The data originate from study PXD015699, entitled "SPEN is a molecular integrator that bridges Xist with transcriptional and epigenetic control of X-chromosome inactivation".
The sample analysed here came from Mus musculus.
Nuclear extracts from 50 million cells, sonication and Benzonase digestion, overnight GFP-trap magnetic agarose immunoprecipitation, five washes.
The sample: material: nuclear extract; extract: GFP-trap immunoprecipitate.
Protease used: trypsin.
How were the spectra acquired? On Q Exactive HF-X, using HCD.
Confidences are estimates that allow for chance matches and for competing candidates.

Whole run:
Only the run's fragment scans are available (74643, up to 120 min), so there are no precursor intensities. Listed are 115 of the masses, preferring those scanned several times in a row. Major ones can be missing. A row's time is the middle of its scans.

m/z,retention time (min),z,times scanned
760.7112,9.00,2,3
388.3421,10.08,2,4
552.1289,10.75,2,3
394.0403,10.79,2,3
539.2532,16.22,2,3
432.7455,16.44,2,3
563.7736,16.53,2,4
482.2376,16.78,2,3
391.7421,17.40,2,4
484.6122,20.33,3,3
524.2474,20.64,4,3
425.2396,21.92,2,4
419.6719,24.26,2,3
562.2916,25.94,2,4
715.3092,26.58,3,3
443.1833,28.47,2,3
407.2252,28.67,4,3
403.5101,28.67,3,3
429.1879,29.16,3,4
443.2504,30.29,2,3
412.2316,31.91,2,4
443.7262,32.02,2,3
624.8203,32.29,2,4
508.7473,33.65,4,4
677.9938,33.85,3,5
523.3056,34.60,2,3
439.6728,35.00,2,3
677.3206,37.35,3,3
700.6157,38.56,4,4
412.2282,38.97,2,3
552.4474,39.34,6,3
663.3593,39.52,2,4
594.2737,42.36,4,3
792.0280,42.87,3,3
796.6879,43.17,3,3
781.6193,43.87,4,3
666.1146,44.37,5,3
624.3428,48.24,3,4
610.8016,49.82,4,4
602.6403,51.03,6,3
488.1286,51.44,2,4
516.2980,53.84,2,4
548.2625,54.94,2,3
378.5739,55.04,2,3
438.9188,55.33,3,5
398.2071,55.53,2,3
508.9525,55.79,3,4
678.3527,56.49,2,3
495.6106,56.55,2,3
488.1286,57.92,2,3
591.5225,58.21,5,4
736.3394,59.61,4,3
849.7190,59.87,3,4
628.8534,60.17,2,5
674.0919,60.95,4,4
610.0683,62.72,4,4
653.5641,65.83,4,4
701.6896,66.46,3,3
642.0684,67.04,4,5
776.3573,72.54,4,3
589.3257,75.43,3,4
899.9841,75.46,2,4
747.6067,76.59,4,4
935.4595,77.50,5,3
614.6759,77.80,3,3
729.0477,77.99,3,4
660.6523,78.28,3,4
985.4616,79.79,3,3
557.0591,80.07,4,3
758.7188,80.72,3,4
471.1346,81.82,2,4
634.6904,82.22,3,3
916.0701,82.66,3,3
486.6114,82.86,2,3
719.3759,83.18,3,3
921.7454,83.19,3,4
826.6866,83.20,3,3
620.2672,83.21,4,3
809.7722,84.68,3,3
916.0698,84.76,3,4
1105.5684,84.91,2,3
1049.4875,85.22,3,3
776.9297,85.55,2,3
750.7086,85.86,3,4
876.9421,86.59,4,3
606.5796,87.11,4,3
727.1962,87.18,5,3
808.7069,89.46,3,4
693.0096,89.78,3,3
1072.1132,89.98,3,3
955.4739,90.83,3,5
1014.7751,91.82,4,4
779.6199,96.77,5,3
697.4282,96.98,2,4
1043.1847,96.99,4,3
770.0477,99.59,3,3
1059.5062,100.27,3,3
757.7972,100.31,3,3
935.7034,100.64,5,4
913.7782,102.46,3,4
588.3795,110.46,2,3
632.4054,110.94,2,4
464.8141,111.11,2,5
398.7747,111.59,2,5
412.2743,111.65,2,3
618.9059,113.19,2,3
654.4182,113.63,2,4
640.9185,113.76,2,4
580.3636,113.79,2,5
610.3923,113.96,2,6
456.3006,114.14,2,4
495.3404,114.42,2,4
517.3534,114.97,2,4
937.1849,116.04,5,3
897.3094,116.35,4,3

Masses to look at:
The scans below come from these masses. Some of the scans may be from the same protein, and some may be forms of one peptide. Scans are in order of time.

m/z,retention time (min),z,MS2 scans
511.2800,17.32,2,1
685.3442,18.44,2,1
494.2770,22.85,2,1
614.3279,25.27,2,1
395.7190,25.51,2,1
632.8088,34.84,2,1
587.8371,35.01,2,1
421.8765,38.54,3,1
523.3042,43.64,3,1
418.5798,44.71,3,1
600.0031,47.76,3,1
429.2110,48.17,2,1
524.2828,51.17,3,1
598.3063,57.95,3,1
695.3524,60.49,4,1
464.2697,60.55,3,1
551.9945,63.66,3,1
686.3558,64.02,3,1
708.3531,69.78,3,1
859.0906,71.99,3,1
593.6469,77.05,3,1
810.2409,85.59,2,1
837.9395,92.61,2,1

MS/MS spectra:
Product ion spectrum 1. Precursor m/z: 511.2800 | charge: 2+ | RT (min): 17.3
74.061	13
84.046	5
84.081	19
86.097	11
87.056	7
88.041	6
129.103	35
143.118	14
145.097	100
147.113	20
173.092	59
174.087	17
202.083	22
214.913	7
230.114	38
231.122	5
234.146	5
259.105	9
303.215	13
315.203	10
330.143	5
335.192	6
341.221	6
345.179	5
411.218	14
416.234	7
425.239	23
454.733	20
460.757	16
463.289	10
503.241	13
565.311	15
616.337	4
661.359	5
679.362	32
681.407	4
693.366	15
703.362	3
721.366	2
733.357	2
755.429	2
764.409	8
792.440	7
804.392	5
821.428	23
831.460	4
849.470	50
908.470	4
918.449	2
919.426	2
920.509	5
Explained peaks: 147.113 y1 +K; 234.146 y2 +S; 335.192 y3 +T; 463.289 y4 +K; 679.362 y6 +TD; 792.440 y7 +L; 849.470 y8 +G; 425.239 y8(2+); 920.509 y9 +A; 460.757 y9(2+); 173.092 b2 +TA; 230.114 b3 +G; 129.103 y1-H2O; 661.359 y6-H2O; 831.460 y8-H2O; 416.234 y8-H2O(2+); 74.061 a1; 145.097 a2; 345.179 int TDK; 84.081 imm. K-NH3; 86.097 imm. L/I; 88.041 imm. D
Possible sequences: {"TAGLTDKTSK": 0.99}
Looks chimeric with: NSGAQFDRK (2+, m/z 511.75): 202.083 b2; 259.105 b3; 303.215 y2; 330.143 b4; 565.311 y4; 693.366 y5; 764.409 y6; 821.428 y7

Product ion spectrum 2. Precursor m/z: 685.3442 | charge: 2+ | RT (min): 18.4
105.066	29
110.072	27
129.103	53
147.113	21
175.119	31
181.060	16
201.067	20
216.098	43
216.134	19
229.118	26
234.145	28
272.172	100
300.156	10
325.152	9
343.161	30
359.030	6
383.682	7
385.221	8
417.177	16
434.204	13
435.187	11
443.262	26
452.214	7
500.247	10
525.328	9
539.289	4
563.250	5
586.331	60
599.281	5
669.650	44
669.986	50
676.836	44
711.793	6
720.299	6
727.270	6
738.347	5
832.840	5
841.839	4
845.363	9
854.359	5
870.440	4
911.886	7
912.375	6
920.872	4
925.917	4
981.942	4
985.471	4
Explained peaks: 175.119 y1 +R; 272.172 y2 +P; 525.328 y4 +PR; 870.440 y7 +SEE; 985.471 y8 +D; 385.221 b3 +IRD; 500.247 b4 +D; 845.363 b7 +SEE; 676.836 precursor-NH3(2+)
Possible sequences: {"IRDDSEEPRPR": 0.98}

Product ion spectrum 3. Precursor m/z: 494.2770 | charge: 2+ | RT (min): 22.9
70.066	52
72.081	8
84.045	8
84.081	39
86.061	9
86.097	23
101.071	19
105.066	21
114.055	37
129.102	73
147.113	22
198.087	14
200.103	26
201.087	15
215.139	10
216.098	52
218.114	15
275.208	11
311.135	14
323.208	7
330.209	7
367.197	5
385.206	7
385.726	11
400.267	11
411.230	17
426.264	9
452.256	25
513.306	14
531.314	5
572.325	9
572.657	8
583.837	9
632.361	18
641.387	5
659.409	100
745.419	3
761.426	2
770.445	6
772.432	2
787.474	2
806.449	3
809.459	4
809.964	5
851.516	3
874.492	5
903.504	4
Explained peaks: 147.113 y1 +K; 275.208 y2 +K; 659.409 y6; 330.209 y6(2+); 787.474 y7 +Q; 874.492 y8 +S; 114.055 b1 +[Acetyl]-A; 201.087 b2 +S; 129.102 y1-H2O; 770.445 y7-NH3; 385.726 y7-NH3(2+); 311.135 b3-H2O; 86.061 a1; 198.087 int SQ-H2O; 216.098 int SQ; 385.206 int PSSL; 513.306 int PSSLK; 70.066 imm. P; 84.045 imm. Q-NH3; 84.081 imm. K-NH3; 86.097 imm. L/I; 101.071 imm. Q
Possible sequences: {"[Acetyl]-ASQPSSLKK": 0.99}

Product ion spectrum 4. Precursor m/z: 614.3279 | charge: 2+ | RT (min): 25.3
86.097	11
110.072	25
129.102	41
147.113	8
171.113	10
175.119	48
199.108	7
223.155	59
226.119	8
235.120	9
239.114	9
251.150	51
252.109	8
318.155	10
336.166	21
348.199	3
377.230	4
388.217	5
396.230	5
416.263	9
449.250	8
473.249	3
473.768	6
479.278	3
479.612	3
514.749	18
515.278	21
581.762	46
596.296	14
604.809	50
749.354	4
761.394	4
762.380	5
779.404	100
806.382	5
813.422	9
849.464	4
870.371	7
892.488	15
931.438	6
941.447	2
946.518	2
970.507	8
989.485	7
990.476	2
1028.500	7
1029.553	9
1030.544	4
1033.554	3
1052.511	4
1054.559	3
Explained peaks: 147.113 y1 +K; 779.404 y6; 892.488 y7 +I; 1029.553 y8 +H; 515.278 y8(2+); 199.108 b2 +TP; 336.166 b3 +H; 449.250 b4 +I; 129.102 y1-H2O; 761.394 y6-H2O; 762.380 y6-NH3; 318.155 b3-H2O; 171.113 a2; 86.097 imm. L/I; 110.072 imm. H
Possible sequences: {"TPHIPYRESK": 0.90}

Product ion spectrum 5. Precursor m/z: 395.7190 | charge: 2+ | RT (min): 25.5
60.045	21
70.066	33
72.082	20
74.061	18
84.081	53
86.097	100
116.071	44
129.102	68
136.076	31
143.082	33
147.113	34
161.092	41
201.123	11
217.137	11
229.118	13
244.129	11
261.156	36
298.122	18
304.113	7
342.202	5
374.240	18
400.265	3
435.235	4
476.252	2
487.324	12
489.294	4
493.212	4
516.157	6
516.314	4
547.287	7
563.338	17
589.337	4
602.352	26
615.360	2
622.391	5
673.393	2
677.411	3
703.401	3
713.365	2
Explained peaks: 147.113 y1 +K; 261.156 y2 +N; 374.240 y3 +I; 487.324 y4 +I; 602.352 y5 +D; 703.401 y6 +T; 304.113 b3 +STD; 129.102 y1-H2O; 244.129 y2-NH3; 60.045 a1; 161.092 a2; 201.123 int DI-CO; 229.118 int DI; 342.202 int DII; 74.061 imm. T; 84.081 imm. K-NH3; 86.097 imm. L/I
Possible sequences: {"STDIINK": 0.99}

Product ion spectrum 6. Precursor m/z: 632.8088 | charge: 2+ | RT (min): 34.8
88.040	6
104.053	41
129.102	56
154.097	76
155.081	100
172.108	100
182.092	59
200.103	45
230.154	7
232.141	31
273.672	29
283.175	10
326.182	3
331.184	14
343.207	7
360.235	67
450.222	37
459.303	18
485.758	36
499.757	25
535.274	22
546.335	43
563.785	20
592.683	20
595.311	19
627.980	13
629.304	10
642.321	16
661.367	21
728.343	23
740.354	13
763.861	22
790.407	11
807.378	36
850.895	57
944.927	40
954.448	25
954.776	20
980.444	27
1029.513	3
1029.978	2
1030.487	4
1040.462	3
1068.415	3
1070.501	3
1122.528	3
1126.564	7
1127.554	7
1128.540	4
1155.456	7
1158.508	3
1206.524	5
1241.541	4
Explained peaks: no ion series assigned
Possible sequences: unassigned

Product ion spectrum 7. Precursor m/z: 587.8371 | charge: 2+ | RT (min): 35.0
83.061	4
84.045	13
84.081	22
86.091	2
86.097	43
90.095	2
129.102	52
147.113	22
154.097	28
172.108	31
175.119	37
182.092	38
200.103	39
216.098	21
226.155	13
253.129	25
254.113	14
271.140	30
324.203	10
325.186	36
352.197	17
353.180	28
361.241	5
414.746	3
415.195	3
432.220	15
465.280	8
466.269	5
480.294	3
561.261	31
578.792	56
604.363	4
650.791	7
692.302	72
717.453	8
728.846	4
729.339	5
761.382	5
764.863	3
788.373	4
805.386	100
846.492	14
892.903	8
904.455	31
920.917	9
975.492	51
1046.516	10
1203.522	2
Explained peaks: 147.113 y1 +K; 361.241 y3 +TI; 604.363 y5 +DK; 717.453 y6 +L; 846.492 y7 +E; 480.294 y8(2+) +L; 216.098 b3 +AGS; 129.102 y1-H2O; 414.746 y7-H2O(2+); 84.045 imm. E-H2O; 84.081 imm. K-NH3; 86.097 imm. L/I
Possible sequences: {"AGSLELDKTIK": 0.90}

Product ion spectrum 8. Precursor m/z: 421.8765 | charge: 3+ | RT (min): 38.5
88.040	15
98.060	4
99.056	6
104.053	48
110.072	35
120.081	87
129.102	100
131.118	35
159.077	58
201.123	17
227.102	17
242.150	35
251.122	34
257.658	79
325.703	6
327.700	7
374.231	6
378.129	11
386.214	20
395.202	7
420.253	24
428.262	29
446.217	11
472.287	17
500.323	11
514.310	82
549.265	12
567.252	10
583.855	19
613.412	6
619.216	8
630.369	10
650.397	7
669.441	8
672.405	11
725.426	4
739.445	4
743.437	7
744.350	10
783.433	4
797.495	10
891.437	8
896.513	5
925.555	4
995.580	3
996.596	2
Explained peaks: 514.310 y4; 257.658 y4(2+); 744.350 y6 +DD; 891.437 y7 +F; 446.217 y7(2+); 242.150 b2 +LQ; 129.102 y1-H2O; 567.252 y9-NH3(2+); 378.129 int FDD; 88.040 imm. D; 104.053 imm. M; 120.081 imm. F
Possible sequences: {"LQMFDDPRNK": 0.90}

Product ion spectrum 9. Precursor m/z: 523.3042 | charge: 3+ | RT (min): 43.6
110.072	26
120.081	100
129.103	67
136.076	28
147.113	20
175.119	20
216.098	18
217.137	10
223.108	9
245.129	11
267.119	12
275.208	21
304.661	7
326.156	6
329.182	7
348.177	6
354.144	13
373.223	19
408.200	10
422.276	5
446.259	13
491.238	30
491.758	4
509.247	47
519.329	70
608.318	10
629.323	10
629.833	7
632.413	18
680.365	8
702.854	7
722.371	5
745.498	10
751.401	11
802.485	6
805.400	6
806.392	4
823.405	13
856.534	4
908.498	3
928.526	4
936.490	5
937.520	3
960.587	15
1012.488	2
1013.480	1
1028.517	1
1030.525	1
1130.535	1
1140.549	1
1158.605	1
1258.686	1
Explained peaks: no ion series assigned
Possible sequences: no peptide assigned

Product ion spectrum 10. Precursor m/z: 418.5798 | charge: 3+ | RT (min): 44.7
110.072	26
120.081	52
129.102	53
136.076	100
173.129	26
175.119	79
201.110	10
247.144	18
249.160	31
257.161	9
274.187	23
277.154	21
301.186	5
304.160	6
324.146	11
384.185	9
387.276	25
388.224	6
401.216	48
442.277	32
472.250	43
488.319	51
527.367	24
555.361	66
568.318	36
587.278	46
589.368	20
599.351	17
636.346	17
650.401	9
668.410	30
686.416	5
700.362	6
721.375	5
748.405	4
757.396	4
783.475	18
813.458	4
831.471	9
Explained peaks: 175.119 y1 +R; 274.187 y2 +V; 387.276 y3 +L; 488.319 y4 +T; 589.368 y5 +T; 686.416 y6 +P; 568.318 b4; 257.161 y2-NH3; 668.410 y6-H2O; 831.471 y7-H2O; 388.224 b3-NH3; 748.405 b6-H2O; 136.076 imm. Y
Possible sequences: {"KYLYPTTLVR": 0.99}

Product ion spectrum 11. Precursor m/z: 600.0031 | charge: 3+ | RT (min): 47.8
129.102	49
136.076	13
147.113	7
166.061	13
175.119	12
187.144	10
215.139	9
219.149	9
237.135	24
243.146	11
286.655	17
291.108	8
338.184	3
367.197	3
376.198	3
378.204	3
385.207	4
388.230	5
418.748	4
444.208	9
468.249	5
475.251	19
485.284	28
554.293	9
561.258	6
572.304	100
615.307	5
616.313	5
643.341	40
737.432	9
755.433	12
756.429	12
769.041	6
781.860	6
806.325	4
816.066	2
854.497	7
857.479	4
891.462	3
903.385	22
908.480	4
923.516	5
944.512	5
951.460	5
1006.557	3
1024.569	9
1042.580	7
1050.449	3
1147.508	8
Explained peaks: 147.113 y1 +K; 378.204 y4 +SSG; 475.251 y5 +P; 572.304 y6 +P; 286.655 y6(2+); 643.341 y7 +A; 756.429 y8 +L; 857.479 y9 +T; 944.512 y10 +S; 755.433 b7; 854.497 b8 +V; 1042.580 b10 +ST; 129.102 y1-H2O; 554.293 y6-H2O; 737.432 b7-H2O; 418.748 b8-H2O(2+); 923.516 b9-H2O; 1024.569 b10-H2O; 187.144 int TL-CO; 215.139 int TL; 385.207 int SPTV
Possible sequences: {"VKLESPTVSTLAPPSSGK": 0.99}

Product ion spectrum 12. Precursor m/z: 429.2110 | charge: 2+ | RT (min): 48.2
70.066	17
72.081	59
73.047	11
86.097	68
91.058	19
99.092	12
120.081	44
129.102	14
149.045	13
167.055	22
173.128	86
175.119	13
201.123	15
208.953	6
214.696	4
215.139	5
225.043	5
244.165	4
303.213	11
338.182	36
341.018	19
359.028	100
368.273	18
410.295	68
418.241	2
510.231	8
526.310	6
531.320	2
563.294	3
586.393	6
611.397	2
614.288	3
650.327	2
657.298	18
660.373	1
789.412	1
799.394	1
Explained peaks: 175.119 y1 +R; 338.182 y2 +Y; 510.231 y4 +GD; 657.298 y5 +F; 201.123 b2 +SL; 173.128 a2; 86.097 imm. L/I; 120.081 imm. F
Possible sequences: {"SLFGDYR": 0.95}

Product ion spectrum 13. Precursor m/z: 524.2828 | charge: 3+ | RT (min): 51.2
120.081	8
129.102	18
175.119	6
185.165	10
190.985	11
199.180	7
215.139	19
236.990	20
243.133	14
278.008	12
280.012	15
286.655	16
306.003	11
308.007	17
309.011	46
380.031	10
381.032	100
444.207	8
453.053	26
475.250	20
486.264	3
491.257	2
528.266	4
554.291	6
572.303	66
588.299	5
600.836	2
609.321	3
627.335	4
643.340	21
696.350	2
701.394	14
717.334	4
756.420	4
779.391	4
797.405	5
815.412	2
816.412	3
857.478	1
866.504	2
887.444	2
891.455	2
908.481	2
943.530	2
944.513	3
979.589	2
Against scan 11, this peptide measures about 227.16 Da lighter. Shared peaks include scan 11's y5, y6, y6(2+), y7, y8 and y9. Shifted by that mass: scan 11's b7 to 528.266 (b5 here), b8 to 627.335 (b6 here), b10 to 815.412 (b8 here).
Explained peaks: 475.250 y5; 572.303 y6 +P; 286.655 y6(2+); 643.340 y7 +A; 756.420 y8 +L; 857.478 y9 +T; 243.133 b2 +LE; 528.266 b5 +SPT; 627.335 b6 +V; 815.412 b8 +ST; 129.102 y1-H2O; 554.291 y6-H2O; 609.321 b6-H2O; 696.350 b7-H2O; 797.405 b8-H2O; 215.139 a2
Possible sequences: {"LESPTVSTLAPPSSGK": 0.99}

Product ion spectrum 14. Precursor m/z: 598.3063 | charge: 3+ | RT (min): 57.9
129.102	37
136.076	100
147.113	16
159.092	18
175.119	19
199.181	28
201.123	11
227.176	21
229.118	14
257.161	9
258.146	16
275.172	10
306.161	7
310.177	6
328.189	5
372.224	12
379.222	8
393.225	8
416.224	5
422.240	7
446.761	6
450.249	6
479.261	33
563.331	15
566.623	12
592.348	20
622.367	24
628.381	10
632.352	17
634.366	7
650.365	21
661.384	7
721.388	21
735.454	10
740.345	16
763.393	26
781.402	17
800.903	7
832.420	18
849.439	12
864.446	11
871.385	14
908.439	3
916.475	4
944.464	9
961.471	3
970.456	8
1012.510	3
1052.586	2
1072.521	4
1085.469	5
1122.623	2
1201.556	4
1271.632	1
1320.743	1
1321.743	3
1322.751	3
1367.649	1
Explained peaks: 147.113 y1 +K; 275.172 y2 +Q; 422.240 y3 +F; 479.261 y4 +G; 592.348 y5 +I; 721.388 y6 +E; 849.439 y7 +Q; 1012.510 y8 +Y; 393.225 b4; 450.249 b5 +G; 563.331 b6 +L; 650.365 b7 +S; 781.402 b8 +M; 944.464 b9 +Y; 1072.521 b10 +Q; 1201.556 b11 +E; 129.102 y1-H2O; 257.161 y2-H2O; 258.146 y2-NH3; 832.420 y7-NH3; 416.224 y7-H2O(2+); 632.352 b7-H2O; 763.393 b8-H2O; 622.367 a7; 916.475 a9; 201.123 int LS; 136.076 imm. Y
Possible sequences: {"AAIHGLSMYQEIGFQK": 0.99}

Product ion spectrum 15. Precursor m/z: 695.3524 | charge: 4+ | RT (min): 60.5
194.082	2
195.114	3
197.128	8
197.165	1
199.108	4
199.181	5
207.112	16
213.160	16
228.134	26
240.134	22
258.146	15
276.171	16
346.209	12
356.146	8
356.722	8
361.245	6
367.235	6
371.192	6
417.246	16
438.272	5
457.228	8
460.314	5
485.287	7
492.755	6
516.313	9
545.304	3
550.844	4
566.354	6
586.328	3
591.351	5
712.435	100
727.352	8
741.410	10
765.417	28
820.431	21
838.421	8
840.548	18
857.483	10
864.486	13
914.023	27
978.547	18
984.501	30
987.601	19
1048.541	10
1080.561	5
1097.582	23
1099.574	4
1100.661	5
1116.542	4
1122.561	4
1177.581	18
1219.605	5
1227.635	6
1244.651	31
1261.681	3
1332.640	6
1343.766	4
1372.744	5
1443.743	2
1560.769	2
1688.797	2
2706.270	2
Explained peaks: 361.245 y3 +LTK; 460.314 y4 +V; 591.351 y5 +M; 765.417 y7 +SS; 864.486 y8 +V; 1122.561 y10 +EE; 1219.605 y11 +P; 1080.561 y19(2+); 228.134 b2 +VQ
Possible sequences: {"VQVEYKGETKSFYPEEVSSMVLTK": 0.90}
Looks chimeric with: KELQELNELFKPVVAAQK (3+, m/z 695.40): 258.146 b2; 346.209 y3; 417.246 y4; 516.313 y5; 712.435 y7; 741.410 b6; 984.501 b8; 987.601 y9; 1097.582 b9; 1244.651 b10; 1343.766 y12; 1372.744 b11

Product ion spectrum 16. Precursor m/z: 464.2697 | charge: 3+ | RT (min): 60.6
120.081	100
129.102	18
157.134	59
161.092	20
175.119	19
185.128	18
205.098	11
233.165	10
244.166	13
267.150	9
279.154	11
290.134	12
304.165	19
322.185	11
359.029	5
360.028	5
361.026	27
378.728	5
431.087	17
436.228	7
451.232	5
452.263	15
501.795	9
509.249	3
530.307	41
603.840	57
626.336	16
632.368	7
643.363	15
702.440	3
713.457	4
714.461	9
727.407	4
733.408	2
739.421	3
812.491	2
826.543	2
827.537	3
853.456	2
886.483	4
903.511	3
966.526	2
Explained peaks: 175.119 y1 +R; 643.363 y5; 322.185 y5(2+); 378.728 y6(2+) +I; 903.511 y7 +F; 452.263 y7(2+); 501.795 y8(2+) +V; 530.307 y9(2+) +G; 603.840 y10(2+) +F; 185.128 b2 +AL; 626.336 y5-NH3; 739.421 y6-NH3; 886.483 y7-NH3; 157.134 a2; 205.098 int FG; 304.165 int FGV; 451.232 int FGVF; 120.081 imm. F
Possible sequences: {"ALFGVFIPSQRR": 0.99}

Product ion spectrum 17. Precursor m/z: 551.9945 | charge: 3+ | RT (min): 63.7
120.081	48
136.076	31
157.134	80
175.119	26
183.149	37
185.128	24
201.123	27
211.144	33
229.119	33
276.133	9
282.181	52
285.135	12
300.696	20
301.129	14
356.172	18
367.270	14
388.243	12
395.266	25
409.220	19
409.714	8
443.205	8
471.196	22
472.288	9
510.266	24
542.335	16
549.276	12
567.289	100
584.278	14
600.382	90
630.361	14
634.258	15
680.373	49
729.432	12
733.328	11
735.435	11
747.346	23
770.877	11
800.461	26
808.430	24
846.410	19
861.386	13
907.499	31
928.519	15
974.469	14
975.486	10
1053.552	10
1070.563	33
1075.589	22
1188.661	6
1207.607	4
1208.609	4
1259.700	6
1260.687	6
Explained peaks: 600.382 y5; 300.696 y5(2+); 729.432 y6 +E; 800.461 y7 +A; 928.519 y8 +Q; 1075.589 y9 +F; 1188.661 y10 +I; 1259.700 y11 +A; 630.361 y11(2+); 735.435 y13(2+) +PL; 185.128 b2 +AI; 282.181 b3 +P; 395.266 b4 +L; 157.134 a2; 367.270 a4; 542.335 int PLAIF; 120.081 imm. F
Possible sequences: {"AIPLAIFQAEPTVRK": 0.99}
Looks chimeric with: IDAFHYVQLGTAYR (3+, m/z 551.95): 175.119 y1; 229.119 b2; 409.220 y3; 510.266 y4; 567.289 y5; 680.373 y6; 747.346 b6; 808.430 y7; 846.410 b7; 907.499 y8; 974.469 b8; 1070.563 y9

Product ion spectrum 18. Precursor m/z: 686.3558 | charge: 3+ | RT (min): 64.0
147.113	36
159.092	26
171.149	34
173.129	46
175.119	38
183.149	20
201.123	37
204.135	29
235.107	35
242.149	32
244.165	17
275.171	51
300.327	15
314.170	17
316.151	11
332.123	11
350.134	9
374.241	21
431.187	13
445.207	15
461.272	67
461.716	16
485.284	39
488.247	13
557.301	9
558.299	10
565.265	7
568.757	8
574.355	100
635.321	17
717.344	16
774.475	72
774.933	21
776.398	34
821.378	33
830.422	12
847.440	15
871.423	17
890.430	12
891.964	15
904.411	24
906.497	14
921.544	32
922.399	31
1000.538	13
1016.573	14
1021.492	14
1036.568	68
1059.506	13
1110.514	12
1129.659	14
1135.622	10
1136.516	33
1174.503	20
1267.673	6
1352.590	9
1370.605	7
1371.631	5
Explained peaks: 147.113 y1 +K; 204.135 y2 +G; 275.171 y3 +A; 374.241 y4 +V; 461.272 y5 +S; 574.355 y6 +I; 774.475 y8 +SI; 921.544 y9 +F; 1036.568 y10 +D; 1135.622 y11 +V; 635.321 b6; 821.378 b8 +AD; 461.716 b9(2+) +T; 1021.492 b10 +V; 1136.516 b11 +D; 568.757 b11(2+); 1370.605 b13 +FS; 891.964 b17(2+); 904.411 b9-H2O; 1352.590 b13-H2O; 173.129 int TV-CO; 201.123 int TV; 235.107 int FS; 316.151 int DTV; 332.123 int DFS-H2O; 350.134 int DFS
Possible sequences: {"FKGSSQADTVDFSIISVAGK": 0.99}

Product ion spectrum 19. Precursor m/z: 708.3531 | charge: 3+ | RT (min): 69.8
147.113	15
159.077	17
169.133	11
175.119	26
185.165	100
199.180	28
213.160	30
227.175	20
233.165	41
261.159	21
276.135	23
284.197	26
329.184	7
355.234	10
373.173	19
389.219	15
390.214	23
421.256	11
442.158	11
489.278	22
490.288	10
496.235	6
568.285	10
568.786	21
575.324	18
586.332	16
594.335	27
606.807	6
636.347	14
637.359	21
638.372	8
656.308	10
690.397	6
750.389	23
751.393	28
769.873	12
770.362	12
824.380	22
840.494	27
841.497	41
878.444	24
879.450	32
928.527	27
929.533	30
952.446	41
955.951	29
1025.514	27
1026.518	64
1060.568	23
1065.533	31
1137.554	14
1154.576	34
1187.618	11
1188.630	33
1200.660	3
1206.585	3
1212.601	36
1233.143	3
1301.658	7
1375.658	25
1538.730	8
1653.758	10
Explained peaks: 147.113 y1 +K; 594.335 y5; 824.380 y7 +DD; 952.446 y8 +Q; 1065.533 y9 +I; 1212.601 y10 +F; 606.807 y10(2+); 1375.658 y11 +Y; 1538.730 y12 +Y; 769.873 y12(2+); 1653.758 y13 +D; 955.951 y16(2+) +SAV; 213.160 b2 +LV; 185.165 a2; 373.173 int SAVD; 442.158 int DYY
Possible sequences: {"LVSAVDYYFIQDDGSRFK": 0.99}
Looks chimeric with: IFQFQNFVNTR (2+, m/z 707.37): 175.119 y1; 261.159 b2; 389.219 b3; 489.278 y4; 636.347 y5; 750.389 y6; 878.444 y7; 1025.514 y8

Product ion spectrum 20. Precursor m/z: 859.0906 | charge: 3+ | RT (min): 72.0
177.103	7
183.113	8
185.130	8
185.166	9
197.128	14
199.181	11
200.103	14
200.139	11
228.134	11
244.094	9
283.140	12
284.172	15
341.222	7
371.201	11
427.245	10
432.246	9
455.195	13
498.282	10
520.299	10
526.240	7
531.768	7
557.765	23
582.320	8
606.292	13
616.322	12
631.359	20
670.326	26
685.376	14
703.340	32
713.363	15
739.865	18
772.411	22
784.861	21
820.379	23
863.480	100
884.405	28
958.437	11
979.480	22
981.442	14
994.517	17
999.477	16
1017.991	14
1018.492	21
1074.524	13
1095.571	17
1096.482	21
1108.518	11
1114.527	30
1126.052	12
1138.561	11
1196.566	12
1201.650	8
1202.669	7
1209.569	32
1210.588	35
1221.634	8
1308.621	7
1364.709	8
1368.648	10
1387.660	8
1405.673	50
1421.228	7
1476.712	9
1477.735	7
Explained peaks: 685.376 y5; 531.768 y8(2+) +YDV; 739.865 y11(2+) +MRE; 1017.991 y16(2+); 1074.524 y17(2+) +L; 1138.561 y18(2+) +Q; 185.130 b2 +IA; 1210.588 b11-H2O; 1018.492 y16(2+) iso1
Possible sequences: {"IADQLDNIVDMREYDVPYHIR": 0.90}

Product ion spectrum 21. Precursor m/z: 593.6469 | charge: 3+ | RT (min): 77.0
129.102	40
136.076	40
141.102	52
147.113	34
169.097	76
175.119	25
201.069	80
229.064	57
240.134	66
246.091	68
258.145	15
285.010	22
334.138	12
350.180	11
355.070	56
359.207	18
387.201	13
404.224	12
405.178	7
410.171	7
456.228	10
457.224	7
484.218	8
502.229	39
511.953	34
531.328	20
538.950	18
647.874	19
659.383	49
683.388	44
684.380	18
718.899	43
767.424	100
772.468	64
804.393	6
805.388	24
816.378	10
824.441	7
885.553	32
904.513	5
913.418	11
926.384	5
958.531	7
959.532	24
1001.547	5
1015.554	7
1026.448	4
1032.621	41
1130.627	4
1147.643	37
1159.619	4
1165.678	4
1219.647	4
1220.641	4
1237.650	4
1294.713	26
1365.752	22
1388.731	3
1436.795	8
Explained peaks: 147.113 y1 +K; 531.328 y4 +RVE; 659.383 y5 +Q; 772.468 y6 +L; 885.553 y7 +L; 1032.621 y8 +F; 1147.643 y9 +D; 1294.713 y10 +F; 1365.752 y11 +A; 1436.795 y12 +A; 718.899 y12(2+); 767.424 y13(2+) +P; 511.953 y13(3+); 824.441 y14(2+) +N; 246.091 b2 +MN; 129.102 y1-H2O; 258.145 y2-H2O; 1130.627 y9-NH3; 229.064 b2-NH3; 141.102 int PA-CO; 169.097 int PA; 240.134 int PAA; 334.138 int AFD; 387.201 int PAAF; 405.178 int AAFD; 410.171 int FDF; 502.229 int PAAFD
Possible sequences: {"MNPAAFDFLLQRVEK": 0.99}

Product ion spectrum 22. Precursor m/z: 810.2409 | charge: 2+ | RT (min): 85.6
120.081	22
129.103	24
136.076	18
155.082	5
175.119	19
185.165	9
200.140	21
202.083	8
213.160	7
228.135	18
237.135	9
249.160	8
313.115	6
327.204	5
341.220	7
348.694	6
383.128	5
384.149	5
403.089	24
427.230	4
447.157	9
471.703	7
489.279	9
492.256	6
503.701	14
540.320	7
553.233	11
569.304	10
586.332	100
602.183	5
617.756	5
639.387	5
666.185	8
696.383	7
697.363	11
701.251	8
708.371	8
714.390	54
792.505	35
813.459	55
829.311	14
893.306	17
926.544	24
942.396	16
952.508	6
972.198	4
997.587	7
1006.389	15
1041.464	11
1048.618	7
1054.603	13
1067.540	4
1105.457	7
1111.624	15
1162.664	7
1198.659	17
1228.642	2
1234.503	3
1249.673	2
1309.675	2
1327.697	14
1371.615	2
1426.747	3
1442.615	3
Explained peaks: no ion series assigned
Possible sequences: not identified

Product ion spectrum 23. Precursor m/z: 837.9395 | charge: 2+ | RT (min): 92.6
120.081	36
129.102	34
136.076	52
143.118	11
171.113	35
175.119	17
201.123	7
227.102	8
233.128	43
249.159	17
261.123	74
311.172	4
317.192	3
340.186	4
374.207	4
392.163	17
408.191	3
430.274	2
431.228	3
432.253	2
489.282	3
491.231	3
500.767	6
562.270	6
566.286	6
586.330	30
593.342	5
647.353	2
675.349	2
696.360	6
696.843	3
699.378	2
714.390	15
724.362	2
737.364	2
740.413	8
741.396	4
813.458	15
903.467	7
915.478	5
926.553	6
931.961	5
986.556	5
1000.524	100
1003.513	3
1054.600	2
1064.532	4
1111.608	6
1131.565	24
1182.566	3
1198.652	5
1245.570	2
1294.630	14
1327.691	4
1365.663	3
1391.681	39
Explained peaks: 175.119 y1 +R; 317.192 y3 +AA; 430.274 y4 +I; 593.342 y5 +Y; 740.413 y6 +F; 903.467 y7 +Y; 1000.524 y8 +P; 500.767 y8(2+); 1131.565 y9 +M; 566.286 y9(2+); 1294.630 y10 +Y; 1391.681 y11 +P; 171.113 b2 +VA; 675.349 b6; 1064.532 b9-H2O; 143.118 a2; 233.128 int PY-CO; 261.123 int PY; 374.207 int LPY; 392.163 int PYM; 408.191 int PYF; 120.081 imm. F; 136.076 imm. Y
Possible sequences: {"VALPYMPYFYIAAR": 0.99}

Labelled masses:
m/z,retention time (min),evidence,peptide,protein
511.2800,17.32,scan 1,TAGLTDKTSK,Kif11
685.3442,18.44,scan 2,IRDDSEEPRPR,Cul7
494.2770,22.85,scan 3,[Acetyl]-ASQPSSLKK,Kif11
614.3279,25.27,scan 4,TPHIPYRESK,Kif11
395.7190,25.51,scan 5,STDIINK,Kif11
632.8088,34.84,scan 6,no label,-
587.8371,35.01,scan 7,AGSLELDKTIK,Kif11
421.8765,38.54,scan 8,LQMFDDPRNK,Kif11
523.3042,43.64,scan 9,no label,-
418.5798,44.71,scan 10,KYLYPTTLVR,Kif11
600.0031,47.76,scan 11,VKLESPTVSTLAPPSSGK,Pycr2
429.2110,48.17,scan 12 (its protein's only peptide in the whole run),SLFGDYR,UPF0488 protein C8orf33 homolog (Q3U6N9) (rests on one peptide)
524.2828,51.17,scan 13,LESPTVSTLAPPSSGK,Pycr2
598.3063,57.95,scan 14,AAIHGLSMYQEIGFQK,Pole
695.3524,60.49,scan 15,VQVEYKGETKSFYPEEVSSMVLTK,Hspa8
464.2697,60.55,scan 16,ALFGVFIPSQRR,Pole
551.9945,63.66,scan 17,AIPLAIFQAEPTVRK,Pole
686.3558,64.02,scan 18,FKGSSQADTVDFSIISVAGK,Med1
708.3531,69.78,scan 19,LVSAVDYYFIQDDGSRFK,Pole
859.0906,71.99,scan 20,IADQLDNIVDMREYDVPYHIR,Pole
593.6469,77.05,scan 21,MNPAAFDFLLQRVEK,Pole
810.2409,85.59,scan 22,no label,-
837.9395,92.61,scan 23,VALPYMPYFYIAAR,Pole

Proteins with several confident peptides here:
- Scans 1, 3, 4, 5, 7, 8 and 10: 7 peptides of Kinesin-like protein KIF11 (Kif11, Q6P9P6). These scans cover residues 2-10, 53-62, 181-190, 305-314, 757-763, 892-902 and 930-939 of its 1052 residues.
- Scans 11 and 13: 2 peptides of Pyrroline-5-carboxylate reductase 2 (Pycr2, Q922Q4). These scans cover residues 290-307 of its 320 residues.
- Scans 14, 16, 17, 19, 20, 21 and 23: 7 peptides of DNA polymerase epsilon catalytic subunit A (Pole, Q9WVF7). These scans cover residues 78-109, 211-231, 376-391, 562-576, 1093-1107 and 1497-1508 of its 2283 residues.